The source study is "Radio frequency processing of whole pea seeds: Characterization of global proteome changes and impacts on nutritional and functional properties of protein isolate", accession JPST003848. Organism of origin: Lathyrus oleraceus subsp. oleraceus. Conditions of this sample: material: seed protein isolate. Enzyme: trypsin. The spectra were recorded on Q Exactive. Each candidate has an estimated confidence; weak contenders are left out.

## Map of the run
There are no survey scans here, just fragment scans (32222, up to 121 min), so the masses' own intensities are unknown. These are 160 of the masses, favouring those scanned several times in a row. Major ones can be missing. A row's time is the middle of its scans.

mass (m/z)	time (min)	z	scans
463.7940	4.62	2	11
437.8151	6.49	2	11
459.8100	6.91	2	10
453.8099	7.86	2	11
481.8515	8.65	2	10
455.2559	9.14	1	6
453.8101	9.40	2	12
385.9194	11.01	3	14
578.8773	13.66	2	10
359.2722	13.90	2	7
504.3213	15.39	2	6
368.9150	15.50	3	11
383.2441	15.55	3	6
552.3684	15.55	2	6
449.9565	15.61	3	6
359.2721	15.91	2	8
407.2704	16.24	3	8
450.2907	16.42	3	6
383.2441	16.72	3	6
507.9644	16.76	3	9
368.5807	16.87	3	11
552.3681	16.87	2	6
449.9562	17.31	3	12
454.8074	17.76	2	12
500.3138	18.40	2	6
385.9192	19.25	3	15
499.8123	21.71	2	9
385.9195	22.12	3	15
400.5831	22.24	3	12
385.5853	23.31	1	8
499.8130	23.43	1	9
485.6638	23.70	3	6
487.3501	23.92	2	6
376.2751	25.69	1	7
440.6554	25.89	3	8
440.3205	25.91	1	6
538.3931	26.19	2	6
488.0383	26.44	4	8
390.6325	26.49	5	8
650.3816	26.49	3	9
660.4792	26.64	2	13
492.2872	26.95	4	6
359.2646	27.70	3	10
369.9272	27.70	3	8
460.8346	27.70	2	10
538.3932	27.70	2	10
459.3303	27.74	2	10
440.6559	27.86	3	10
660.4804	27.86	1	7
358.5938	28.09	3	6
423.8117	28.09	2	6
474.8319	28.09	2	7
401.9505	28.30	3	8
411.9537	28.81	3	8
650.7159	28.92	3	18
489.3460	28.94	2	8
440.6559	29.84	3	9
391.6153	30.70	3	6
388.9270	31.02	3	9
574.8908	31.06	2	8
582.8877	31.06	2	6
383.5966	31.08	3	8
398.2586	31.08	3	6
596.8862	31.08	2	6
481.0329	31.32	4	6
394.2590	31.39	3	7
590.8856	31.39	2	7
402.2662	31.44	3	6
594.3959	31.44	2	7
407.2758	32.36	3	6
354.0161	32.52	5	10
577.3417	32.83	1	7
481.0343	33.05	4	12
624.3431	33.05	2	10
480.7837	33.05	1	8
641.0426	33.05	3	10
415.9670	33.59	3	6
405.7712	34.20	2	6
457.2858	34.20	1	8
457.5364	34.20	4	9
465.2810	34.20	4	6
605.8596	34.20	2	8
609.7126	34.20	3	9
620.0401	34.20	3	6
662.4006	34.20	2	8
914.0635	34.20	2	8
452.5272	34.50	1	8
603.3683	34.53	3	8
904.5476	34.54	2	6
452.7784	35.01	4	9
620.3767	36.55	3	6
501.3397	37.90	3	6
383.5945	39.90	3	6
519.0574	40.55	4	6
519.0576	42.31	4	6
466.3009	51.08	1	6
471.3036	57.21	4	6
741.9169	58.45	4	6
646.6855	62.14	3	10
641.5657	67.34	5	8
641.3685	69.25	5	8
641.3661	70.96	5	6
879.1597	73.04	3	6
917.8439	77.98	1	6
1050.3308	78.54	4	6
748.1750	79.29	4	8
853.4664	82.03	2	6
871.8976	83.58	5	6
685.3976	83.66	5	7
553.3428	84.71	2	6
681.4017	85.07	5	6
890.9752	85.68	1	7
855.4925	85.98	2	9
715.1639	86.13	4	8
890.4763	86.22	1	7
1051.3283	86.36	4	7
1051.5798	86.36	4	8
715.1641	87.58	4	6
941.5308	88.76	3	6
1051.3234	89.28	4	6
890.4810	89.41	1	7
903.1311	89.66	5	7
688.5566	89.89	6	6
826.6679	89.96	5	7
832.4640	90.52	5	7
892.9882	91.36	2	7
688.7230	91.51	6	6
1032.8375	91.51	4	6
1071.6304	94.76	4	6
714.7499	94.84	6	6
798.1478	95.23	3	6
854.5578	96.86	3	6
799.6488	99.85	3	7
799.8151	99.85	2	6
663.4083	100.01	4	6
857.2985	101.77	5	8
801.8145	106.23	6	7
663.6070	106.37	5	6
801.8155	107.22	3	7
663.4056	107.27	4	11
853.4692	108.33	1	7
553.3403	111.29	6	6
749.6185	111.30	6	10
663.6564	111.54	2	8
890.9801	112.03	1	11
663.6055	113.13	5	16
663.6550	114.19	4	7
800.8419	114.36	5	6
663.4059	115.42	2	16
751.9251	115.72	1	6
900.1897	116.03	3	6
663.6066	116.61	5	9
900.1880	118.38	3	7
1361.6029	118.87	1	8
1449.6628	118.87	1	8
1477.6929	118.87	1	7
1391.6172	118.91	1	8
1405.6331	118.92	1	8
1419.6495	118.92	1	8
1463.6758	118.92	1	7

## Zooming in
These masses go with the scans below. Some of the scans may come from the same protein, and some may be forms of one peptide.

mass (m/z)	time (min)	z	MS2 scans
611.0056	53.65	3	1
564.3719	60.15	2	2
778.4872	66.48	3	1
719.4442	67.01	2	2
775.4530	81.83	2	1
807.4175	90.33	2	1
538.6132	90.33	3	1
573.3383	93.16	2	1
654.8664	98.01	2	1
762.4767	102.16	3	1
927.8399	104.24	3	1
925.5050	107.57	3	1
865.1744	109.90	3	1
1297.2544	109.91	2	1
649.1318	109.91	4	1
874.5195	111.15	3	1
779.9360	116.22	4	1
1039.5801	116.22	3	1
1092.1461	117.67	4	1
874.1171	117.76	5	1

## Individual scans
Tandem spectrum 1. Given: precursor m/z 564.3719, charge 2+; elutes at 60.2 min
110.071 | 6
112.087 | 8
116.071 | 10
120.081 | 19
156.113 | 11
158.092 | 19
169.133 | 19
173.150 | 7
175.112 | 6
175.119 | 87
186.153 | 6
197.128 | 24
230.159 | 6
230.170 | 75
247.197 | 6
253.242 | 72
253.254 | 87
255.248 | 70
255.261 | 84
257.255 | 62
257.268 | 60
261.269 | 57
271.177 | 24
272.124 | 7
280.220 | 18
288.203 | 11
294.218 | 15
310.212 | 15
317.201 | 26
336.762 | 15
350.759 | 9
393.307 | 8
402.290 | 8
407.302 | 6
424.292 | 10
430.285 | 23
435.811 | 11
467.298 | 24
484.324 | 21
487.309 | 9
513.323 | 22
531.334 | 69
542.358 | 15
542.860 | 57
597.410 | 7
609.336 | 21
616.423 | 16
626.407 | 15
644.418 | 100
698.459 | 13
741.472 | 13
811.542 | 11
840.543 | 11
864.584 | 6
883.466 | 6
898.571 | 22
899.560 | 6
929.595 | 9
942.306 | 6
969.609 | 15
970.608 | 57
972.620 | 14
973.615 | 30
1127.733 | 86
Annotation: 175.119 [y_1+]; 288.203 [y_2+]; 484.324 [y_4+]; 597.410 [y_5+]; 531.334 [b_3+]; 644.418 [b_4+]; 741.472 [b_5+]; 840.543 [b_6+]; 158.092 [y_1-NH3+]; 271.177 [y_2-NH3+]; 467.298 [y_4-NH3+]; 513.323 [b_3-H2O+]; 626.407 [b_4-H2O+]; 616.423 [a_4+]; 1127.733 [parent+]; 310.212 [int(LPV)]; 112.087 [immonium R-NH3]; 230.170 [intact tag]
Peptide: [+229.1629]-TISLPVLR
Posterior probability: 98%
From: Nodule inception protein (nin, Q8H0N2)

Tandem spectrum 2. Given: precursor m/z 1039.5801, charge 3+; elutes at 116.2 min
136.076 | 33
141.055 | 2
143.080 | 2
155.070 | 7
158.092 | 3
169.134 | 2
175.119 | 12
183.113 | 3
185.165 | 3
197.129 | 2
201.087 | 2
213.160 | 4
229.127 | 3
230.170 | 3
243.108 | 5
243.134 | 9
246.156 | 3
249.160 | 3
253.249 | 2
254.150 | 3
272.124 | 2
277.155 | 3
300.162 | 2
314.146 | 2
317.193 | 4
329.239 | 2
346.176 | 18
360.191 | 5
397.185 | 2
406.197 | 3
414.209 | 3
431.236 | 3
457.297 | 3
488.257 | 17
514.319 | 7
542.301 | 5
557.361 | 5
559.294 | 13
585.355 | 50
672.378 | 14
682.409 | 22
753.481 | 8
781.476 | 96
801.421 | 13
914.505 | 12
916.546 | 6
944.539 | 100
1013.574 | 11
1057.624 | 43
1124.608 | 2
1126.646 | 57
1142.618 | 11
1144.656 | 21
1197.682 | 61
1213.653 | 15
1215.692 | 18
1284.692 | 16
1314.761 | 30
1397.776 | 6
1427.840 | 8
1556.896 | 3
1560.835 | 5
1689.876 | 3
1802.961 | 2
Annotation: 175.119 [y_1+]; 246.156 [y_2+]; 317.193 [y_3+]; 431.236 [y_4+]; 488.257 [y_5+]; 559.294 [y_6+]; 672.378 [y_7+]; 801.421 [y_8+]; 914.505 [y_9+]; 1013.574 [y_10+]; 1142.618 [y_11+]; 1213.653 [y_12+]; 1284.692 [y_13+]; 1397.776 [y_14+]; 1560.835 [y_15+]; 1689.876 [y_16+]; 1802.961 [y_17+]; 329.239 [b_1+]; 457.297 [b_3+]; 514.319 [b_4+]; 585.355 [b_5+]; 682.409 [b_6+]; 781.476 [b_7+]; 944.539 [b_8+]; 1057.624 [b_9+]; 1144.656 [b_10+]; 1215.692 [b_11+]; 1314.761 [b_12+]; 1427.840 [b_13+]; 1556.896 [b_14+]; 158.092 [y_1-NH3+]; 229.127 [y_2-NH3+]; 414.209 [y_4-NH3+]; 1124.608 [y_11-H2O+]; 1126.646 [b_10-H2O+]; 1197.682 [b_11-H2O+]; 557.361 [a_5+]; 753.481 [a_7+]; 916.546 [a_8+]; 143.080 [int(AA)]; 169.134 [int(PV-CO)]; 185.165 [int(VL-CO)]; 197.129 [int(PV)]; 201.087 [int(AE)]; 213.160 [int(VL)]; 243.108 [int(AGN)]; 243.134 [int(LE)]; 249.160 [int(YL-CO)]; 272.124 [int(AAE)]; 277.155 [int(YL)]; 314.146 [int(AGNA)]; 360.191 [int(PVY)]; 406.197 [int(LEY)]; 136.076 [immonium Y]; 230.170 [intact tag]
Peptide: [+229.1629]-VGAGAPVYLSAVLEYLAAEVLELAGNAAR
Posterior probability: 99%
From: Histone H2A (KIW84_030439, A0A9D4XPC4)

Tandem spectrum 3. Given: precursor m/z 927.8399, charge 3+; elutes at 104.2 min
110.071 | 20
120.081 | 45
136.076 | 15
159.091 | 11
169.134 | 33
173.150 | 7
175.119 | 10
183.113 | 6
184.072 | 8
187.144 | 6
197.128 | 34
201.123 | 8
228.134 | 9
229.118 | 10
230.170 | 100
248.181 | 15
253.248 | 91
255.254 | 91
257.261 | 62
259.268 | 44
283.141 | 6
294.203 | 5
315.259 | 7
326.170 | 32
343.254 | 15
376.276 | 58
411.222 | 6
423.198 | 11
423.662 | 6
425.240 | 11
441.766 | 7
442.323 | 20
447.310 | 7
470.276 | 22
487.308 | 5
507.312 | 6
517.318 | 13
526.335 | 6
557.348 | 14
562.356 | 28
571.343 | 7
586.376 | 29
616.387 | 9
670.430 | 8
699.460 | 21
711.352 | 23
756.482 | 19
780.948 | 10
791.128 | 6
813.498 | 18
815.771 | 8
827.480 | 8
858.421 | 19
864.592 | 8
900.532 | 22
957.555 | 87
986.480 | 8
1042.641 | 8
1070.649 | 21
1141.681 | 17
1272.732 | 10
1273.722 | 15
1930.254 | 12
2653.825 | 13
Annotation: 376.276 [y_1+]; 562.356 [y_2+]; 711.352 [y_3+]; 858.421 [y_4+]; 986.480 [y_5+]; 343.254 [b_1+]; 442.323 [b_2+]; 586.376 [b_4+]; 699.460 [b_5+]; 756.482 [b_6+]; 813.498 [b_7+]; 900.532 [b_8+]; 957.555 [b_9+]; 1070.649 [b_10+]; 1141.681 [b_11+]; 315.259 [a_1+]; 1042.641 [a_10+]; 228.134 [int(GLG)]; 326.170 [int(PVE)]; 425.240 [int(PVEV)]; 120.081 [immonium F]; 159.091 [immonium W]; 230.170 [intact tag]
Peptide: [+229.1629]-LVSGLGGSGLAMPVEVVQFC[+45.9877]WK[+229.1629]
Posterior probability: 90%
From: ribose-5-phosphate isomerase (KIW84_030372, A0A9D4XP55)

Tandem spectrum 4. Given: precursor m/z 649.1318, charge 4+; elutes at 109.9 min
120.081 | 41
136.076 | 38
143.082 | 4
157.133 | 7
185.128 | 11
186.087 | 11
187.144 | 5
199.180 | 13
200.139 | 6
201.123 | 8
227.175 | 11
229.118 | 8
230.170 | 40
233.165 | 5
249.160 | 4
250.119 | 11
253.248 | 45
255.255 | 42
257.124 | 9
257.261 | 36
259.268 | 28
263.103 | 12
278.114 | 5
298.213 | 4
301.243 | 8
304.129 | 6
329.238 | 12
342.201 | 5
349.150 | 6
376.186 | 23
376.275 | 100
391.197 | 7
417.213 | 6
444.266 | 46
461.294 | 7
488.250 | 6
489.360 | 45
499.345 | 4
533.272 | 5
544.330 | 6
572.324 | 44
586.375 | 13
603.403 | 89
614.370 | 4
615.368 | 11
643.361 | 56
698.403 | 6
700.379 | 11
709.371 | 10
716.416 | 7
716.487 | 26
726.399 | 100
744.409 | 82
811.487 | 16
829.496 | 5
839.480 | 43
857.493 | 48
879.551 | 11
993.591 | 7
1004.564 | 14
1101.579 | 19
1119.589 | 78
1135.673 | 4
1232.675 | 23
Annotation: 376.275 [y_1+]; 489.360 [y_2+]; 603.403 [y_3+]; 716.487 [y_4+]; 879.551 [y_5+]; 993.591 [y_6+]; 1135.673 [y_8+]; 329.238 [b_1+]; 444.266 [b_2+]; 572.324 [b_3+]; 643.361 [b_4+]; 744.409 [b_5+]; 857.493 [b_6+]; 1004.564 [b_7+]; 1119.589 [b_8+]; 1232.675 [b_9+]; 586.375 [y_3-NH3+]; 726.399 [b_5-H2O+]; 839.480 [b_6-H2O+]; 1101.579 [b_8-H2O+]; 301.243 [a_1+]; 544.330 [a_3+]; 615.368 [a_4+]; 716.416 [a_5+]; 829.496 [a_6+]; 143.082 [int(AA)]; 157.133 [int(LA-CO)]; 185.128 [int(LA)]; 186.087 [int(AN)]; 199.180 [int(LI-CO)]; 201.123 [int(DL-CO)]; 227.175 [int(LI)]; 229.118 [int(DL)]; 250.119 [int(NY-CO)]; 257.124 [int(AAN)]; 263.103 [int(FD)]; 278.114 [int(NY)]; 298.213 [int(ILA)]; 342.201 [int(DLI)]; 349.150 [int(ANY)]; 376.186 [int(LFD)]; 391.197 [int(NYL)]; 120.081 [immonium F]; 136.076 [immonium Y]; 230.170 [intact tag]
Peptide: [+229.1629]-VDQATLFDLILAANYLNIK[+229.1629]
Posterior probability: 99%
From: SKP1-like protein (KIW84_024450, A0A9D4YHQ6)

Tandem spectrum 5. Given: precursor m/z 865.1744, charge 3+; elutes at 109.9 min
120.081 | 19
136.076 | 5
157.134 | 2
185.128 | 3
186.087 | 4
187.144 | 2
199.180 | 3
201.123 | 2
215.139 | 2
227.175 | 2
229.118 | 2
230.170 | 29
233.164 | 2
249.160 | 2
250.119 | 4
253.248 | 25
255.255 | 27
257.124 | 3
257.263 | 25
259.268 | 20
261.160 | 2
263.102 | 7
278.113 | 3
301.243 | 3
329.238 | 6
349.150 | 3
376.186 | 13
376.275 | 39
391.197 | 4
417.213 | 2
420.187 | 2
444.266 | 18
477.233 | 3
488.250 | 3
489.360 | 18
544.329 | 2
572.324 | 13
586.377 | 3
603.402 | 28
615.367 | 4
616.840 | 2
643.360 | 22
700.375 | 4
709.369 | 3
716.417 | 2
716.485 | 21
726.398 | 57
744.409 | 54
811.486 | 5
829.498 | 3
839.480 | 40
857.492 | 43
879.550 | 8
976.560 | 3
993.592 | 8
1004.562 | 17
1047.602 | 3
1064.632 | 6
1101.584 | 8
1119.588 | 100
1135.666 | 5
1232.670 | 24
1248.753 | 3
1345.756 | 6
The same neutral mass as scan 4, in a different charge state and at about the same time. The peaks in common include scan 4's b_9+, y_1+, y_2+, y_3+, y_4+, y_5+, y_6+ and y_8+.
Annotation: 376.275 [y_1+]; 489.360 [y_2+]; 603.402 [y_3+]; 716.485 [y_4+]; 879.550 [y_5+]; 993.592 [y_6+]; 1064.632 [y_7+]; 1135.666 [y_8+]; 1248.753 [y_9+]; 329.238 [b_1+]; 444.266 [b_2+]; 572.324 [b_3+]; 643.360 [b_4+]; 744.409 [b_5+]; 857.492 [b_6+]; 1004.562 [b_7+]; 1119.588 [b_8+]; 1232.670 [b_9+]; 1345.756 [b_10+]; 586.377 [y_3-NH3+]; 976.560 [y_6-NH3+]; 1047.602 [y_7-NH3+]; 726.398 [b_5-H2O+]; 839.480 [b_6-H2O+]; 1101.584 [b_8-H2O+]; 301.243 [a_1+]; 544.329 [a_3+]; 615.367 [a_4+]; 716.417 [a_5+]; 829.498 [a_6+]; 157.134 [int(LA-CO)]; 185.128 [int(LA)]; 186.087 [int(AN)]; 187.144 [int(TL-CO)]; 199.180 [int(LI-CO)]; 201.123 [int(DL-CO)]; 215.139 [int(TL)]; 227.175 [int(LI)]; 229.118 [int(DL)]; 233.164 [int(LF-CO)]; 250.119 [int(NY-CO)]; 257.124 [int(AAN)]; 261.160 [int(LF)]; 263.102 [int(FD)]; 278.113 [int(NY)]; 349.150 [int(ANY)]; 376.186 [int(LFD)]; 391.197 [int(NYL)]; 420.187 [int(AANY)]; 477.233 [int(TLFD)]; 120.081 [immonium F]; 136.076 [immonium Y]; 230.170 [intact tag]
Peptide: [+229.1629]-VDQATLFDLILAANYLNIK[+229.1629]
Posterior probability: 99%
From: SKP1-like protein (KIW84_024450, A0A9D4YHQ6)

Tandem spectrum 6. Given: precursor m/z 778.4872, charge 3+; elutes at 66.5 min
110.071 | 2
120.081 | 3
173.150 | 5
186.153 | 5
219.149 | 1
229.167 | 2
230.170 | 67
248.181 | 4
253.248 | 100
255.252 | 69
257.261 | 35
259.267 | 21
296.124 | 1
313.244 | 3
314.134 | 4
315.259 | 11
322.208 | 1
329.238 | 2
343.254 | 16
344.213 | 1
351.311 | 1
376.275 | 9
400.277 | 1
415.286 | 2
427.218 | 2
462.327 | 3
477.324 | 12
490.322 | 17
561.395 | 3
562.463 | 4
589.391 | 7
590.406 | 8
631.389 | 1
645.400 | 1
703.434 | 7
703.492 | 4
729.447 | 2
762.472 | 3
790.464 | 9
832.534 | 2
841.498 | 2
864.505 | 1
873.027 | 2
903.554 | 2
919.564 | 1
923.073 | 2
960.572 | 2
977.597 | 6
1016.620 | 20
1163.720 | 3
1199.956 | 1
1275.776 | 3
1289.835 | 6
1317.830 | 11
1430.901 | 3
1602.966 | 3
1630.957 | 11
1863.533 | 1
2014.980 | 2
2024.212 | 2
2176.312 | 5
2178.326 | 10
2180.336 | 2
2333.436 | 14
Annotation: 376.275 [y_1+]; 477.324 [y_2+]; 590.406 [y_3+]; 703.492 [y_4+]; 832.534 [y_5+]; 919.564 [y_6+]; 1016.620 [y_7+]; 1430.901 [y_9+]; 873.027 [y_12++]; 343.254 [b_1+]; 490.322 [b_2+]; 589.391 [b_3+]; 703.434 [b_4+]; 790.464 [b_5+]; 903.554 [b_6+]; 960.572 [b_7+]; 1317.830 [b_8+]; 1630.957 [b_11+]; 315.259 [a_1+]; 462.327 [a_2+]; 561.395 [a_3+]; 762.472 [a_5+]; 1289.835 [a_8+]; 1602.966 [a_11+]; 2333.436 [parent+]; 296.124 [int(PSE-H2O)]; 314.134 [int(PSE)]; 427.218 [int(PSEI)]; 120.081 [immonium F]; 230.170 [intact tag]
Peptide: [+229.1629]-LFVNSIGK[+229.1629]PSEIITK[+229.1629]
Posterior probability: 99%
From: a variant or close relative of ubiquitinyl hydrolase 1 (KIW84_053216, A0A9D4WSE1)

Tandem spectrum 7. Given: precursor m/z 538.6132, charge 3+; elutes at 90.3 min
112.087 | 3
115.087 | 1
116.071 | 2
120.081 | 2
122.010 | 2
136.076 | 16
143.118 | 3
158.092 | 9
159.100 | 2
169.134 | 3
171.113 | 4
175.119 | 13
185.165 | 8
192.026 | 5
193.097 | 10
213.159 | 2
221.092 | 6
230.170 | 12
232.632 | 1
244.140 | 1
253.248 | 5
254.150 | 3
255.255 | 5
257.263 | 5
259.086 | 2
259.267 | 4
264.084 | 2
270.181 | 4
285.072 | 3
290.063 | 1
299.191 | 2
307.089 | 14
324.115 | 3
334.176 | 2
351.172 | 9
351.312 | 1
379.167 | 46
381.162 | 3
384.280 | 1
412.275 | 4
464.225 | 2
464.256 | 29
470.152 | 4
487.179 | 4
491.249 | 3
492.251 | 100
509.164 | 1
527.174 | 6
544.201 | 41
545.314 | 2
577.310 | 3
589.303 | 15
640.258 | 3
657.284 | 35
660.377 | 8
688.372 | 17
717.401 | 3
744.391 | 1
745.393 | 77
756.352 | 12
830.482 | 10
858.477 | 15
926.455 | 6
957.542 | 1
Annotation: 175.119 [y_1+]; 324.115 [y_2+]; 487.179 [y_3+]; 544.201 [y_4+]; 657.284 [y_5+]; 756.352 [y_6+]; 926.455 [y_8+]; 379.167 [b_1+]; 492.251 [b_2+]; 589.303 [b_3+]; 688.372 [b_4+]; 745.393 [b_5+]; 858.477 [b_6+]; 957.542 [b_7+]; 158.092 [y_1-NH3+]; 307.089 [y_2-NH3+]; 470.152 [y_3-NH3+]; 527.174 [y_4-NH3+]; 640.258 [y_5-NH3+]; 351.172 [a_1+]; 464.256 [a_2+]; 660.377 [a_4+]; 717.401 [a_5+]; 830.482 [a_6+]; 143.118 [int(GL-CO)]; 171.113 [int(GL)]; 185.165 [int(LV-CO)]; 193.097 [int(GY-CO)]; 213.159 [int(LV)]; 221.092 [int(GY)]; 254.150 [int(PVG)]; 270.181 [int(VGL)]; 334.176 [int(IGY)]; 112.087 [immonium R-NH3]; 136.076 [immonium Y]; 230.170 [intact tag]
Peptide: [+229.1629]-C[+45.9877]IPVGLVIGYC[+45.9877]R
Posterior probability: 90%
From: Albumin-1 F (P62931)

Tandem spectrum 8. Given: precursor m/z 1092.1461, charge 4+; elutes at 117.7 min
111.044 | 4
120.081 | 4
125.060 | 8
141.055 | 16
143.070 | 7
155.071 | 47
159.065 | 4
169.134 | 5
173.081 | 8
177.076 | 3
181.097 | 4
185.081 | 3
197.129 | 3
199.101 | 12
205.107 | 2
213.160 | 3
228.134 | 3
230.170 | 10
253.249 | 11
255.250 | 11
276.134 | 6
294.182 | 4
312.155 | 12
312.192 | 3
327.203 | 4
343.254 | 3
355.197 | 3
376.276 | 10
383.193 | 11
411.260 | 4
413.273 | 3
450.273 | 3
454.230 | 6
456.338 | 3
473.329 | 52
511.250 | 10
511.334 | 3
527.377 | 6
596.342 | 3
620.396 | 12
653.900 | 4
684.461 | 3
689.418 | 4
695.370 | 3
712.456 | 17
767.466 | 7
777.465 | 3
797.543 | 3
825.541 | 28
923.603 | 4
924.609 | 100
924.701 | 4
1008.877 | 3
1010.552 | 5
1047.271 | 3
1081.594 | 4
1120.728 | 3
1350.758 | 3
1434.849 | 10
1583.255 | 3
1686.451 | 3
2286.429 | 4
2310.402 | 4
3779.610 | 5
Annotation: 376.276 [y_1+]; 473.329 [y_2+]; 620.396 [y_3+]; 767.466 [y_4+]; 1010.552 [y_6+]; 1081.594 [y_7+]; 1350.758 [y_10+]; 343.254 [b_1+]; 456.338 [b_2+]; 527.377 [b_3+]; 712.456 [b_5+]; 825.541 [b_6+]; 924.609 [b_7+]; 1120.728 [b_9+]; 1434.849 [b_13+]; 684.461 [a_5+]; 797.543 [a_6+]; 169.134 [int(VP-CO)]; 197.129 [int(VP)]; 213.160 [int(LV)]; 228.134 [int(QV)]; 276.134 [int(FQ)]; 294.182 [int(PTI-H2O)]; 312.155 [int(PVD)]; 312.192 [int(PTI)]; 327.203 [int(QVV)]; 383.193 [int(PVDA)]; 411.260 [int(LVPT)]; 454.230 [int(PVDAA)]; 511.250 [int(PVDAAG)]; 120.081 [immonium F]; 230.170 [intact tag]
Peptide: [+229.1629]-LLAGQLVPVDAAGLALSTFQVVLVPTIVGVLANEFFPK[+229.1629]
Posterior probability: 90%
From: Sodium/pyruvate cotransporter bass2 (KIW84_041444, A0A9D5ALA9)

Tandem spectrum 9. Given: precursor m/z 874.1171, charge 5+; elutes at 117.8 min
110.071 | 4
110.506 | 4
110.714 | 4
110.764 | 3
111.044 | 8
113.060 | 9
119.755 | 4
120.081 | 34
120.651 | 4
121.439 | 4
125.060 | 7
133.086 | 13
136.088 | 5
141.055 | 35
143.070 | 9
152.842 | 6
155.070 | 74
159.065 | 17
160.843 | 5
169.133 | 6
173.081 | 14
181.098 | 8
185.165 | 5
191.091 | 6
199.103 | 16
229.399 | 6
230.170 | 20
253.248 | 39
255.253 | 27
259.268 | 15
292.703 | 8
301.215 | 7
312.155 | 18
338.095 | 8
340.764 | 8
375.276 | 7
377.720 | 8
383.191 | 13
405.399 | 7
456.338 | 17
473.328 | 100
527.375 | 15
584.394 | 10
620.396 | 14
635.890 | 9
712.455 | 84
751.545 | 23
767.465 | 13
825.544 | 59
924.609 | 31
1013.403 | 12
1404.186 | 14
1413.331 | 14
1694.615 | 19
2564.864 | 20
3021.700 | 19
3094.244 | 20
Annotation: 473.328 [y_2+]; 620.396 [y_3+]; 767.465 [y_4+]; 456.338 [b_2+]; 527.375 [b_3+]; 584.394 [b_4+]; 712.455 [b_5+]; 825.544 [b_6+]; 924.609 [b_7+]; 312.155 [int(PVD)]; 383.191 [int(PVDA)]; 120.081 [immonium F]; 230.170 [intact tag]
Peptide: [+229.1629]-LLAGQLVPVDAAGLALSTFQVVLVPTIVGVLANEFFPK[+229.1629] at M+1
Posterior probability: 35%
Could also be: [+229.1629]-LLAGQLVPVDAAGLALSTFQVVLVPTIVGVLAN[+0.9840]EFFPK[+229.1629], 15%; [+229.1629]-LLAGQLVPVDAAGLALSTFQ[+0.9840]VVLVPTIVGVLANEFFPK[+229.1629], 5%
A deamidated peptide is hard to tell from a heavier isotope of the unmodified one.
From: Sodium/pyruvate cotransporter bass2 (KIW84_041444, A0A9D5ALA9), if the peptide is right

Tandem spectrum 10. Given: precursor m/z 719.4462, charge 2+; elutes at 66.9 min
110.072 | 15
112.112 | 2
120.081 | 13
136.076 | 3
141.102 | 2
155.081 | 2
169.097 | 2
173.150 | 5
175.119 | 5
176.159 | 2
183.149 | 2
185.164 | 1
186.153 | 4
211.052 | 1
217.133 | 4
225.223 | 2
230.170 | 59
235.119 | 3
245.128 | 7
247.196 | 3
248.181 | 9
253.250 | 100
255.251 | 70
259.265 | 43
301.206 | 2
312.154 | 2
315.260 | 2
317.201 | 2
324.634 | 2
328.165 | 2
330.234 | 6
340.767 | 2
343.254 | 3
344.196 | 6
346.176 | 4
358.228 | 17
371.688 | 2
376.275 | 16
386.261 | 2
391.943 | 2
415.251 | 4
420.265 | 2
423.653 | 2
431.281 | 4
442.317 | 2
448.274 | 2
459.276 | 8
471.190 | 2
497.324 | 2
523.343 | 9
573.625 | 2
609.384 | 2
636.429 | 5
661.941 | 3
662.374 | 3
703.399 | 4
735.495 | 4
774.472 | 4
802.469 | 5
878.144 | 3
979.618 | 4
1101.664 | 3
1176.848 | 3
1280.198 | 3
Annotation: 376.275 [y_1+]; 523.343 [y_2+]; 636.429 [y_3+]; 735.495 [y_4+]; 979.618 [y_6+]; 358.228 [b_1+]; 459.276 [b_2+]; 703.399 [b_4+]; 802.469 [b_5+]; 330.234 [a_1+]; 431.281 [a_2+]; 774.472 [a_5+]; 120.081 [immonium F]; 230.170 [intact tag]
Peptide: [+229.1629]-QTPFVIFK[+229.1629]
Posterior probability: 99%
From: a variant or close relative of ubiquitinyl hydrolase 1 (KIW84_053216, A0A9D4WSE1)

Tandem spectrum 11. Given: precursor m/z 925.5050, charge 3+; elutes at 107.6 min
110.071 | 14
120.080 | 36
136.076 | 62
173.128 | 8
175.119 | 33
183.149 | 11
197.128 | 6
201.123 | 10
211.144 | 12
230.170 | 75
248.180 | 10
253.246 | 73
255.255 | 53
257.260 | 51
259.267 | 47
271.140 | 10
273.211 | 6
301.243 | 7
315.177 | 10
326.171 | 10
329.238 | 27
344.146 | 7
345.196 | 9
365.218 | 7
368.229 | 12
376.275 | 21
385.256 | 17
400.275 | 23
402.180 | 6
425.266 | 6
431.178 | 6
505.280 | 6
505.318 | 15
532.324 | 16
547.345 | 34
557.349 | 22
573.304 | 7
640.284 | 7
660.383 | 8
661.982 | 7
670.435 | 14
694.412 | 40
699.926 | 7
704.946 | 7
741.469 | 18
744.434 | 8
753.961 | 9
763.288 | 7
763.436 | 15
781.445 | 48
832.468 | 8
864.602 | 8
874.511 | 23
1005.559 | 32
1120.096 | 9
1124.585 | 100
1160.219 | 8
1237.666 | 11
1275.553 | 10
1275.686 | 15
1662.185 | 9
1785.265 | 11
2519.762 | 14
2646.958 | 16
Annotation: 175.119 [y_1+]; 385.256 [y_3+]; 532.324 [y_4+]; 660.383 [y_5+]; 874.511 [y_7+]; 1005.559 [y_8+]; 1275.686 [y_11+]; 329.238 [b_1+]; 400.275 [b_2+]; 547.345 [b_3+]; 694.412 [b_4+]; 781.445 [b_5+]; 1124.585 [b_8+]; 1237.666 [b_9+]; 368.229 [y_3-NH3+]; 763.436 [b_5-H2O+]; 301.243 [a_1+]; 173.128 [int(SL-CO)]; 183.149 [int(PI-CO)]; 201.123 [int(SL)]; 211.144 [int(PI)]; 271.140 [int(VGN)]; 344.146 [int(LDD)]; 402.180 [int(GNVM)]; 431.178 [int(SLDD)]; 120.080 [immonium F]; 136.076 [immonium Y]; 230.170 [intact tag]
Peptide: [+229.1629]-VAFFSLDDLYVGNVMTLQFPIR
Posterior probability: 90%
From: BURP domain-containing protein (KIW84_050223, A0A9D4WKL9)

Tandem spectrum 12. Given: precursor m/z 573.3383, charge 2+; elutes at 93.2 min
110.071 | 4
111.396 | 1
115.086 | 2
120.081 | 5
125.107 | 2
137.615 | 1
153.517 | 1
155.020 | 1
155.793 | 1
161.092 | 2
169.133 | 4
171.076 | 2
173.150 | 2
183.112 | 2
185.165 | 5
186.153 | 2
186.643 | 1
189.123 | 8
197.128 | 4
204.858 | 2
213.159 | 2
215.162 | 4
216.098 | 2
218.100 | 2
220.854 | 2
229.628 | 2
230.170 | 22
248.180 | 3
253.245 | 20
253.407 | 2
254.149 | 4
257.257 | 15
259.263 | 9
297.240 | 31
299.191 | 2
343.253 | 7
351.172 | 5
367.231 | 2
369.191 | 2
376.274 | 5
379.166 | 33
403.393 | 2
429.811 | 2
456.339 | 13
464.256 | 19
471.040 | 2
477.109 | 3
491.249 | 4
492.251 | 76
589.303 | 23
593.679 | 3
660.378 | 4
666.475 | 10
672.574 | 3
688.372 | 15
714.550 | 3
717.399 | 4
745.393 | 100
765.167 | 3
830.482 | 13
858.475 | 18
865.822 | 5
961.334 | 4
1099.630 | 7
Compared with scan 7, this peptide measures about 468.16 Da lighter. Recurring here: scan 7's b_1+, b_2+, b_3+, b_4+, b_5+ and b_6+. Moved by the same mass: scan 7's y_5+ to 189.123 (y_2+ here).
Annotation: 189.123 [y_2+]; 379.166 [b_1+]; 492.251 [b_2+]; 589.303 [b_3+]; 688.372 [b_4+]; 745.393 [b_5+]; 858.475 [b_6+]; 351.172 [a_1+]; 464.256 [a_2+]; 660.378 [a_4+]; 717.399 [a_5+]; 830.482 [a_6+]; 169.133 [int(PV-CO)]; 185.165 [int(LV-CO)]; 197.128 [int(PV)]; 213.159 [int(LV)]; 254.149 [int(PVG)]; 367.231 [int(IPVG)]; 230.170 [intact tag]
Peptide: [+229.1629]-C[+45.9877]IPVGLVIG
Posterior probability: 70%
From: Albumin-1 F (P62931), if the peptide is right

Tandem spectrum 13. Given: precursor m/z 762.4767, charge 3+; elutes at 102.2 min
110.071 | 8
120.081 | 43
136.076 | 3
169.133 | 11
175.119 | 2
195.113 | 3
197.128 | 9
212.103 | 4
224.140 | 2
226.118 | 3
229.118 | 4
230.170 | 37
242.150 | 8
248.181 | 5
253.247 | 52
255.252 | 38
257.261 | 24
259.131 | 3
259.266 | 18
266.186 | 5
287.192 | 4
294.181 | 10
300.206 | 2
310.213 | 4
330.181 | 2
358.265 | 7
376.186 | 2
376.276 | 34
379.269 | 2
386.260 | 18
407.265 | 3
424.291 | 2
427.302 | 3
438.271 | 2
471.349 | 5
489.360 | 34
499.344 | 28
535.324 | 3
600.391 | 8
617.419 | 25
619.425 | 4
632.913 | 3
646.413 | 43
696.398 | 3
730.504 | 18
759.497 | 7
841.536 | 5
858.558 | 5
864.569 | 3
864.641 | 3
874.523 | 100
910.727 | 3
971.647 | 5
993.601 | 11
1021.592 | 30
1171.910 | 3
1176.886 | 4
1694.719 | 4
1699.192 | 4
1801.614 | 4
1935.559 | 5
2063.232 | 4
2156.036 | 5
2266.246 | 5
Annotation: 376.276 [y_1+]; 489.360 [y_2+]; 617.419 [y_3+]; 730.504 [y_4+]; 858.558 [y_5+]; 971.647 [y_6+]; 632.913 [y_9++]; 287.192 [b_1+]; 386.260 [b_2+]; 499.344 [b_3+]; 646.413 [b_4+]; 759.497 [b_5+]; 874.523 [b_6+]; 1021.592 [b_7+]; 600.391 [y_3-NH3+]; 841.536 [y_5-NH3+]; 358.265 [a_2+]; 471.349 [a_3+]; 993.601 [a_7+]; 169.133 [int(PV-CO)]; 195.113 [int(PP)]; 197.128 [int(PV)]; 229.118 [int(ID)]; 242.150 [int(LQ)]; 294.181 [int(PPV)]; 310.213 [int(PVL)]; 376.186 [int(FID)]; 407.265 [int(PPVL)]; 438.271 [int(PVLQ)]; 535.324 [int(PPVLQ)]; 120.081 [immonium F]; 230.170 [intact tag]
Peptide: [+229.1629]-GVLFIDFPPVLQLQLK[+229.1629]
Posterior probability: 99%
From: ubiquitinyl hydrolase 1 (KIW84_053216, A0A9D4WSE1)

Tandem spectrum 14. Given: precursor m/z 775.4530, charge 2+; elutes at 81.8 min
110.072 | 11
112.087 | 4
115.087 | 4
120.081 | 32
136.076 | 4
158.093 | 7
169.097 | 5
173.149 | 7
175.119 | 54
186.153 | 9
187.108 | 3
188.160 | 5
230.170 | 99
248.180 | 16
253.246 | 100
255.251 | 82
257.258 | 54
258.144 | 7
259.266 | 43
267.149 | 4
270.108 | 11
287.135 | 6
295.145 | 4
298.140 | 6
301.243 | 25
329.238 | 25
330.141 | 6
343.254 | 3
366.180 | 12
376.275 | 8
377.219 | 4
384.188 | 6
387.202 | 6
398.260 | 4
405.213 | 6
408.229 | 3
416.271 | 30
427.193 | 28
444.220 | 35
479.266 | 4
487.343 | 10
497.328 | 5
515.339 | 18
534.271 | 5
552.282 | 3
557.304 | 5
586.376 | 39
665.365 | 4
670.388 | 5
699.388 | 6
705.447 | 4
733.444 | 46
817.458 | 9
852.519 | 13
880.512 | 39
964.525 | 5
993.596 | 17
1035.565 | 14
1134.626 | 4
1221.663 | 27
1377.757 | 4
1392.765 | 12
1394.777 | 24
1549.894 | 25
Annotation: 175.119 [y_1+]; 444.220 [y_4+]; 557.304 [y_5+]; 670.388 [y_6+]; 817.458 [y_7+]; 964.525 [y_8+]; 1035.565 [y_9+]; 1134.626 [y_10+]; 1221.663 [y_11+]; 329.238 [b_1+]; 416.271 [b_2+]; 515.339 [b_3+]; 586.376 [b_4+]; 733.444 [b_5+]; 880.512 [b_6+]; 993.596 [b_7+]; 158.093 [y_1-NH3+]; 330.141 [y_3-NH3+]; 427.193 [y_4-NH3+]; 398.260 [b_2-H2O+]; 497.328 [b_3-H2O+]; 301.243 [a_1+]; 487.343 [a_3+]; 705.447 [a_5+]; 852.519 [a_6+]; 1549.894 [parent+]; 169.097 [int(SV-H2O)]; 187.108 [int(SV)]; 258.144 [int(SVA)]; 267.149 [int(FF-CO)]; 270.108 [int(PGD)]; 295.145 [int(FF)]; 366.180 [int(AFF)]; 405.213 [int(SVAF)]; 408.229 [int(FFL)]; 479.266 [int(AFFL)]; 112.087 [immonium R-NH3]; 120.081 [immonium F]; 230.170 [intact tag]
Peptide: [+229.1629]-VSVAFFLIPGDR
Posterior probability: 99%
From: Fe2OG dioxygenase domain-containing protein (KIW84_061262, A0A9D4W1Y6)

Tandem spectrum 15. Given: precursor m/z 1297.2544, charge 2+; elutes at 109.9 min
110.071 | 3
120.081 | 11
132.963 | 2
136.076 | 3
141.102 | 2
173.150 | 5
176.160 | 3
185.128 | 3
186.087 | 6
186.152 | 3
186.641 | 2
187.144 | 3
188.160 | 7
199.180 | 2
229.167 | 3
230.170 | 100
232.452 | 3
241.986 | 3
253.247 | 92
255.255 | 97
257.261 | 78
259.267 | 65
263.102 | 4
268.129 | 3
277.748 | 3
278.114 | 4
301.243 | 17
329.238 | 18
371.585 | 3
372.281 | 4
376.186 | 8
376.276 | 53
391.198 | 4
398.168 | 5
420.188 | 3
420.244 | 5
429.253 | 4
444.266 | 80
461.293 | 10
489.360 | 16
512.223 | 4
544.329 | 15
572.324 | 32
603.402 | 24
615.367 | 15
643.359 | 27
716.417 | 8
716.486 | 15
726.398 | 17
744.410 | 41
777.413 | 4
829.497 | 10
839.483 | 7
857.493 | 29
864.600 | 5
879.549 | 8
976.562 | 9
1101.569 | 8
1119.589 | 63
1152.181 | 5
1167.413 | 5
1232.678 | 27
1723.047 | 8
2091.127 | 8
The same neutral mass as scan 4, in a different charge state and at about the same time. Recurring here: that scan's b_6+, b_8+, b_9+, y_1+, y_2+, y_3+, y_4+ and y_5+.
Annotation: 376.276 [y_1+]; 489.360 [y_2+]; 603.402 [y_3+]; 716.486 [y_4+]; 879.549 [y_5+]; 329.238 [b_1+]; 444.266 [b_2+]; 572.324 [b_3+]; 643.359 [b_4+]; 744.410 [b_5+]; 857.493 [b_6+]; 1119.589 [b_8+]; 1232.678 [b_9+]; 976.562 [y_6-NH3+]; 726.398 [b_5-H2O+]; 839.483 [b_6-H2O+]; 1101.569 [b_8-H2O+]; 301.243 [a_1+]; 544.329 [a_3+]; 615.367 [a_4+]; 716.417 [a_5+]; 829.497 [a_6+]; 185.128 [int(LA)]; 186.087 [int(AN)]; 263.102 [int(FD)]; 278.114 [int(NY)]; 376.186 [int(LFD)]; 391.198 [int(NYL)]; 420.188 [int(AANY)]; 120.081 [immonium F]; 136.076 [immonium Y]; 230.170 [intact tag]
Peptide: [+229.1629]-VDQATLFDLILAANYLNIK[+229.1629]
Posterior probability: 99%
From: SKP1-like protein (KIW84_024450, A0A9D4YHQ6)

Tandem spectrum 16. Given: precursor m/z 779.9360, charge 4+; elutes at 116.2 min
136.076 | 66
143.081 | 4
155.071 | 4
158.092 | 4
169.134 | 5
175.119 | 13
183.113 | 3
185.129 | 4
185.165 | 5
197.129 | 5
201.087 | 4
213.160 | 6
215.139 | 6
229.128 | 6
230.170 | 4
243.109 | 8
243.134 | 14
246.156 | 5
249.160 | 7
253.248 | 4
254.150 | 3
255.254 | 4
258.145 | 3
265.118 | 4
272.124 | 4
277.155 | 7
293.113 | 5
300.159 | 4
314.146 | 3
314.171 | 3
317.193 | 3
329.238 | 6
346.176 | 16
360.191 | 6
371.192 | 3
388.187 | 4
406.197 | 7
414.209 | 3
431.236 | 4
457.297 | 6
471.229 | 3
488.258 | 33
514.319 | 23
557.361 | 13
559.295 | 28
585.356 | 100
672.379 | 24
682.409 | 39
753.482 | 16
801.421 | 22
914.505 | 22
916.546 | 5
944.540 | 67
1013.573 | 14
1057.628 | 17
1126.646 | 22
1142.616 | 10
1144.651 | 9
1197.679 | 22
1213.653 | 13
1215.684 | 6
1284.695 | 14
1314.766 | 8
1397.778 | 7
Same neutral mass as scan 2, at another charge and at about the same time. Shared peaks include that scan's y_7+, y_8+, y_9+, y_10+, y_11+, y_12+, y_13+ and y_14+.
Annotation: 175.119 [y_1+]; 246.156 [y_2+]; 317.193 [y_3+]; 431.236 [y_4+]; 488.258 [y_5+]; 559.295 [y_6+]; 672.379 [y_7+]; 801.421 [y_8+]; 914.505 [y_9+]; 1013.573 [y_10+]; 1142.616 [y_11+]; 1213.653 [y_12+]; 1284.695 [y_13+]; 1397.778 [y_14+]; 329.238 [b_1+]; 457.297 [b_3+]; 514.319 [b_4+]; 585.356 [b_5+]; 682.409 [b_6+]; 944.540 [b_8+]; 1057.628 [b_9+]; 1144.651 [b_10+]; 1215.684 [b_11+]; 1314.766 [b_12+]; 158.092 [y_1-NH3+]; 229.128 [y_2-NH3+]; 414.209 [y_4-NH3+]; 471.229 [y_5-NH3+]; 1126.646 [b_10-H2O+]; 1197.679 [b_11-H2O+]; 557.361 [a_5+]; 916.546 [a_8+]; 143.081 [int(AA)]; 169.134 [int(PV-CO)]; 185.129 [int(LA)]; 185.165 [int(VL-CO)]; 197.129 [int(PV)]; 201.087 [int(AE)]; 213.160 [int(VL)]; 215.139 [int(LE-CO)]; 243.109 [int(AGN)]; 243.134 [int(LE)]; 249.160 [int(YL-CO)]; 258.145 [int(SAV)]; 265.118 [int(EY-CO)]; 272.124 [int(AAE)]; 277.155 [int(YL)]; 293.113 [int(EY)]; 314.146 [int(AGNA)]; 314.171 [int(ELA)]; 360.191 [int(PVY)]; 371.192 [int(AAEV)]; 388.187 [int(LEY-H2O)]; 406.197 [int(LEY)]; 136.076 [immonium Y]; 230.170 [intact tag]
Peptide: [+229.1629]-VGAGAPVYLSAVLEYLAAEVLELAGNAAR
Posterior probability: 99%
From: Histone H2A (KIW84_030439, A0A9D4XPC4)

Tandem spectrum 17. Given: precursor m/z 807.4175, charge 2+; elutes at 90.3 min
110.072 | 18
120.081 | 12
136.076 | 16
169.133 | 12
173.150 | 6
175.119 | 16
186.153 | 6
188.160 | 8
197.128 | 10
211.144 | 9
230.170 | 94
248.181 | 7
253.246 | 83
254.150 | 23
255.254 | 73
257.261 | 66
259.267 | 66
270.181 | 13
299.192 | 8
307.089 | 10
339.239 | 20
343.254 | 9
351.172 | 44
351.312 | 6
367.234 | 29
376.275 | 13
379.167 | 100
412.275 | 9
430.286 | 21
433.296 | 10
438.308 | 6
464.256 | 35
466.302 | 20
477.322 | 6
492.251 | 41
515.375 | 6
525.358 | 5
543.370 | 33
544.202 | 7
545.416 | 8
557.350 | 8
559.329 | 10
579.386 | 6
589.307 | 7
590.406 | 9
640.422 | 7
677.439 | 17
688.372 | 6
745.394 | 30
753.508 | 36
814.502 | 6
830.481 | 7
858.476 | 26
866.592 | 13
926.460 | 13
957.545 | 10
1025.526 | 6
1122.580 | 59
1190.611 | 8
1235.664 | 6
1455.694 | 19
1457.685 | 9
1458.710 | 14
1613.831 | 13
Same neutral mass as scan 7, in a different charge state and at about the same time. Shared peaks include that scan's b_3+, b_4+, b_5+, b_6+, b_7+, y_1+, y_4+ and y_8+.
Annotation: 175.119 [y_1+]; 544.202 [y_4+]; 926.460 [y_8+]; 1025.526 [y_9+]; 1122.580 [y_10+]; 1235.664 [y_11+]; 379.167 [b_1+]; 492.251 [b_2+]; 589.307 [b_3+]; 688.372 [b_4+]; 745.394 [b_5+]; 858.476 [b_6+]; 957.545 [b_7+]; 307.089 [y_2-NH3+]; 351.172 [a_1+]; 464.256 [a_2+]; 830.481 [a_6+]; 1613.831 [parent+]; 254.150 [int(PVG)]; 270.181 [int(VGL)]; 367.234 [int(IPVG)]; 466.302 [int(PVGLV)]; 579.386 [int(PVGLVI)]; 136.076 [immonium Y]; 230.170 [intact tag]
Peptide: [+229.1629]-C[+45.9877]IPVGLVIGYC[+45.9877]R
Posterior probability: 90%
From: Albumin-1 F (P62931)

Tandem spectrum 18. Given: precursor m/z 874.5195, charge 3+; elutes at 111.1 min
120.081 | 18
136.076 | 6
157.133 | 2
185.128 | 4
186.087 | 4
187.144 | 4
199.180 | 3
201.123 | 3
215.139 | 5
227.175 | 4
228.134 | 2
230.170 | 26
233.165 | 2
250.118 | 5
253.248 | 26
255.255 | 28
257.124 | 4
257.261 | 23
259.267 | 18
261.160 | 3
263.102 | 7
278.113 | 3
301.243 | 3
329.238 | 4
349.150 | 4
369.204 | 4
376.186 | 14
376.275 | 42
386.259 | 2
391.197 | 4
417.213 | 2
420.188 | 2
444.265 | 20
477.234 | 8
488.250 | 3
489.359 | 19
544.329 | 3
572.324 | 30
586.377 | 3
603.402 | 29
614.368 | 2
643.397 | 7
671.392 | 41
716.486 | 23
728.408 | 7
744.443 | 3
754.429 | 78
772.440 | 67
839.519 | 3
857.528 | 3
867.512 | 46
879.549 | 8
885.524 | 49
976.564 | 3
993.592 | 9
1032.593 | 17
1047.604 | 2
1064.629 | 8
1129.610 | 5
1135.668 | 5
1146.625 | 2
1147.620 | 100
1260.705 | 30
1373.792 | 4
Annotation: 376.275 [y_1+]; 489.359 [y_2+]; 603.402 [y_3+]; 716.486 [y_4+]; 879.549 [y_5+]; 993.592 [y_6+]; 1064.629 [y_7+]; 1135.668 [y_8+]; 329.238 [b_1+]; 444.265 [b_2+]; 572.324 [b_3+]; 671.392 [b_4+]; 772.440 [b_5+]; 885.524 [b_6+]; 1032.593 [b_7+]; 1147.620 [b_8+]; 1260.705 [b_9+]; 1373.792 [b_10+]; 586.377 [y_3-NH3+]; 976.564 [y_6-NH3+]; 1047.604 [y_7-NH3+]; 754.429 [b_5-H2O+]; 867.512 [b_6-H2O+]; 1129.610 [b_8-H2O+]; 301.243 [a_1+]; 544.329 [a_3+]; 643.397 [a_4+]; 744.443 [a_5+]; 857.528 [a_6+]; 157.133 [int(LA-CO)]; 185.128 [int(LA)]; 186.087 [int(AN)]; 187.144 [int(TL-CO)]; 199.180 [int(LI-CO)]; 201.123 [int(VT)]; 215.139 [int(TL)]; 227.175 [int(LI)]; 228.134 [int(QV)]; 233.165 [int(LF-CO)]; 250.118 [int(NY-CO)]; 257.124 [int(AAN)]; 261.160 [int(LF)]; 263.102 [int(FD)]; 278.113 [int(NY)]; 349.150 [int(ANY)]; 376.186 [int(LFD)]; 391.197 [int(NYL)]; 420.188 [int(AANY)]; 477.234 [int(TLFD)]; 120.081 [immonium F]; 136.076 [immonium Y]; 230.170 [intact tag]
Peptide: [+229.1629]-VDQVTLFDLILAANYLNIK[+229.1629]
Posterior probability: 99%
From: a variant or close relative of SKP1-like protein (KIW84_024450, A0A9D4YHQ6)

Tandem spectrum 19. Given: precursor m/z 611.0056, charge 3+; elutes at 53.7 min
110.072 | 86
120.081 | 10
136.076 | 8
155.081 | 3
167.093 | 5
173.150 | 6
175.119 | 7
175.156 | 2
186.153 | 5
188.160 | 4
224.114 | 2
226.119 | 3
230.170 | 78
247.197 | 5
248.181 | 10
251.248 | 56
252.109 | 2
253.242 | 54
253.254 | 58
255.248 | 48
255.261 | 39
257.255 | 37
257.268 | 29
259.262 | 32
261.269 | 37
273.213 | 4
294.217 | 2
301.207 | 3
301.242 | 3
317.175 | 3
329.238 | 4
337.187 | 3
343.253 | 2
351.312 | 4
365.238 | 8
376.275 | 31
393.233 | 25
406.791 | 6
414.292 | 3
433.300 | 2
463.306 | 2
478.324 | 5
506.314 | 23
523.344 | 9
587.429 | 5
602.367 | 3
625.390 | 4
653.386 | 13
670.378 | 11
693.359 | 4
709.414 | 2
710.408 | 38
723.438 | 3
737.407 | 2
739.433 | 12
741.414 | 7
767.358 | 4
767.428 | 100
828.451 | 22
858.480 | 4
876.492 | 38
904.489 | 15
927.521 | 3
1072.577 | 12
Annotation: 376.275 [y_1+]; 670.378 [y_3+]; 741.414 [y_4+]; 828.451 [y_5+]; 927.521 [y_6+]; 393.233 [b_1+]; 506.314 [b_2+]; 653.386 [b_3+]; 710.408 [b_4+]; 767.428 [b_5+]; 904.489 [b_6+]; 1072.577 [b_8-H2O+]; 365.238 [a_1+]; 478.324 [a_2+]; 625.390 [a_3+]; 739.433 [a_5+]; 876.492 [a_6+]; 252.109 [int(GGH)]; 110.072 [immonium H]; 120.081 [immonium F]; 136.076 [immonium Y]; 230.170 [intact tag]
Peptide: [+229.1629]-YIFGGHVSAYMK[+229.1629]
Posterior probability: 99%
From: 60S ribosomal protein L5 (KIW84_045387, A0A9D5AU47)

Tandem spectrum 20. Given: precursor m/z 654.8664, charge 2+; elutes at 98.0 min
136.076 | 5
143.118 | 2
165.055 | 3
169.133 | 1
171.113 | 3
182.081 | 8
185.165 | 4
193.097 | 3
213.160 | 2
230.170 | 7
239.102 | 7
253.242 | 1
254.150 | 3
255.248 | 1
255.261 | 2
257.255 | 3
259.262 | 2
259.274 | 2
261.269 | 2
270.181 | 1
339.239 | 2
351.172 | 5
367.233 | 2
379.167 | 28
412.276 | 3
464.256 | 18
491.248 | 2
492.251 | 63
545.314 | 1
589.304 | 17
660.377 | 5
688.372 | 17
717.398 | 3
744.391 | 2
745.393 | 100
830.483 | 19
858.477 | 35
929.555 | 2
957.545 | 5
Compared with scan 7, the neutral mass is about 305.10 Da lighter. The peaks in common include that scan's b_1+, b_2+, b_3+, b_4+, b_5+, b_6+ and b_7+. Moved by the same mass: that scan's y_3+ to 182.081 (y_1+ here), y_4+ to 239.102 (y_2+ here).
Annotation: 182.081 [y_1+]; 239.102 [y_2+]; 379.167 [b_1+]; 492.251 [b_2+]; 589.304 [b_3+]; 688.372 [b_4+]; 745.393 [b_5+]; 858.477 [b_6+]; 957.545 [b_7+]; 351.172 [a_1+]; 464.256 [a_2+]; 660.377 [a_4+]; 717.398 [a_5+]; 830.483 [a_6+]; 929.555 [a_7+]; 143.118 [int(GL-CO)]; 171.113 [int(GL)]; 185.165 [int(LV-CO)]; 213.160 [int(LV)]; 254.150 [int(PVG)]; 270.181 [int(VGL)]; 367.233 [int(IPVG)]; 136.076 [immonium Y]; 230.170 [intact tag]
Peptide: [+229.1629]-C[+45.9877]IPVGLVIGY
Posterior probability: 90%
From: Albumin-1 F (P62931)

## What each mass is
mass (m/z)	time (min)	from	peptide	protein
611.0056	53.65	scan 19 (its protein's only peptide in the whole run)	[+229.1629]-YIFGGHVSAYMK[+229.1629]	60S ribosomal protein L5 (A0A9D5AU47) (rests on one peptide)
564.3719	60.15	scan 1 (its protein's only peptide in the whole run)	[+229.1629]-TISLPVLR	nin (rests on one peptide)
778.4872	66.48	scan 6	[+229.1629]-LFVNSIGK[+229.1629]PSEIITK[+229.1629]	a variant or close relative of ubiquitinyl hydrolase 1 (A0A9D4WSE1)
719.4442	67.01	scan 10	[+229.1629]-QTPFVIFK[+229.1629]	a variant or close relative of ubiquitinyl hydrolase 1 (A0A9D4WSE1)
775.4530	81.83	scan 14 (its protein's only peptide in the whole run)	[+229.1629]-VSVAFFLIPGDR	Fe2OG dioxygenase domain-containing protein (A0A9D4W1Y6) (rests on one peptide)
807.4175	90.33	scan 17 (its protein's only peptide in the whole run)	[+229.1629]-C[+45.9877]IPVGLVIGYC[+45.9877]R	Albumin-1 F (P62931) (rests on one peptide)
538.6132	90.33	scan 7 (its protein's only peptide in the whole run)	[+229.1629]-C[+45.9877]IPVGLVIGYC[+45.9877]R	Albumin-1 F (P62931) (rests on one peptide)
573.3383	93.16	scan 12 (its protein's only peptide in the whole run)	[+229.1629]-C[+45.9877]IPVGLVIG (uncertain)	Albumin-1 F (P62931), if the peptide is right (rests on one peptide)
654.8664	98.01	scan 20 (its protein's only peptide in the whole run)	[+229.1629]-C[+45.9877]IPVGLVIGY	Albumin-1 F (P62931) (rests on one peptide)
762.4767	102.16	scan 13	[+229.1629]-GVLFIDFPPVLQLQLK[+229.1629]	ubiquitinyl hydrolase 1 (A0A9D4WSE1)
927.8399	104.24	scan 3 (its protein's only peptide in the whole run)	[+229.1629]-LVSGLGGSGLAMPVEVVQFC[+45.9877]WK[+229.1629]	ribose-5-phosphate isomerase (A0A9D4XP55) (rests on one peptide)
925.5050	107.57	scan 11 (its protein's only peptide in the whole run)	[+229.1629]-VAFFSLDDLYVGNVMTLQFPIR	BURP domain-containing protein (A0A9D4WKL9) (rests on one peptide)
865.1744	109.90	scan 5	[+229.1629]-VDQATLFDLILAANYLNIK[+229.1629]	SKP1-like protein (A0A9D4YHQ6)
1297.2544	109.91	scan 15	[+229.1629]-VDQATLFDLILAANYLNIK[+229.1629]	SKP1-like protein (A0A9D4YHQ6)
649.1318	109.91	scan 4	[+229.1629]-VDQATLFDLILAANYLNIK[+229.1629]	SKP1-like protein (A0A9D4YHQ6)
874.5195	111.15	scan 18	[+229.1629]-VDQVTLFDLILAANYLNIK[+229.1629]	a variant or close relative of SKP1-like protein (A0A9D4YHQ6)
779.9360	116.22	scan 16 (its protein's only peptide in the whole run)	[+229.1629]-VGAGAPVYLSAVLEYLAAEVLELAGNAAR	Histone H2A (A0A9D4XPC4) (rests on one peptide)
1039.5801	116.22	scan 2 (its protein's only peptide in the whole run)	[+229.1629]-VGAGAPVYLSAVLEYLAAEVLELAGNAAR	Histone H2A (A0A9D4XPC4) (rests on one peptide)
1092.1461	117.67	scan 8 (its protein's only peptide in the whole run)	[+229.1629]-LLAGQLVPVDAAGLALSTFQVVLVPTIVGVLANEFFPK[+229.1629]	Sodium/pyruvate cotransporter bass2 (A0A9D5ALA9) (rests on one peptide)
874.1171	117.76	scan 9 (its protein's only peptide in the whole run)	[+229.1629]-LLAGQLVPVDAAGLALSTFQVVLVPTIVGVLANEFFPK[+229.1629] at M+1 (only a guess)	Sodium/pyruvate cotransporter bass2 (A0A9D5ALA9), if the peptide is right (rests on one peptide)

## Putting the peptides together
- Scans 4, 5, 15 and 18: 2 peptides of SKP1-like protein (KIW84_024450, A0A9D4YHQ6) or of its close relatives.
- Scans 6, 10 and 13: 3 peptides of ubiquitinyl hydrolase 1 (KIW84_053216, A0A9D4WSE1) or of its close relatives.
- Scans 7, 17 and 20: 2 peptides of Albumin-1 F (P62931). These scans cover residues 48-59 of its 130 residues. Scan 12 may belong here too.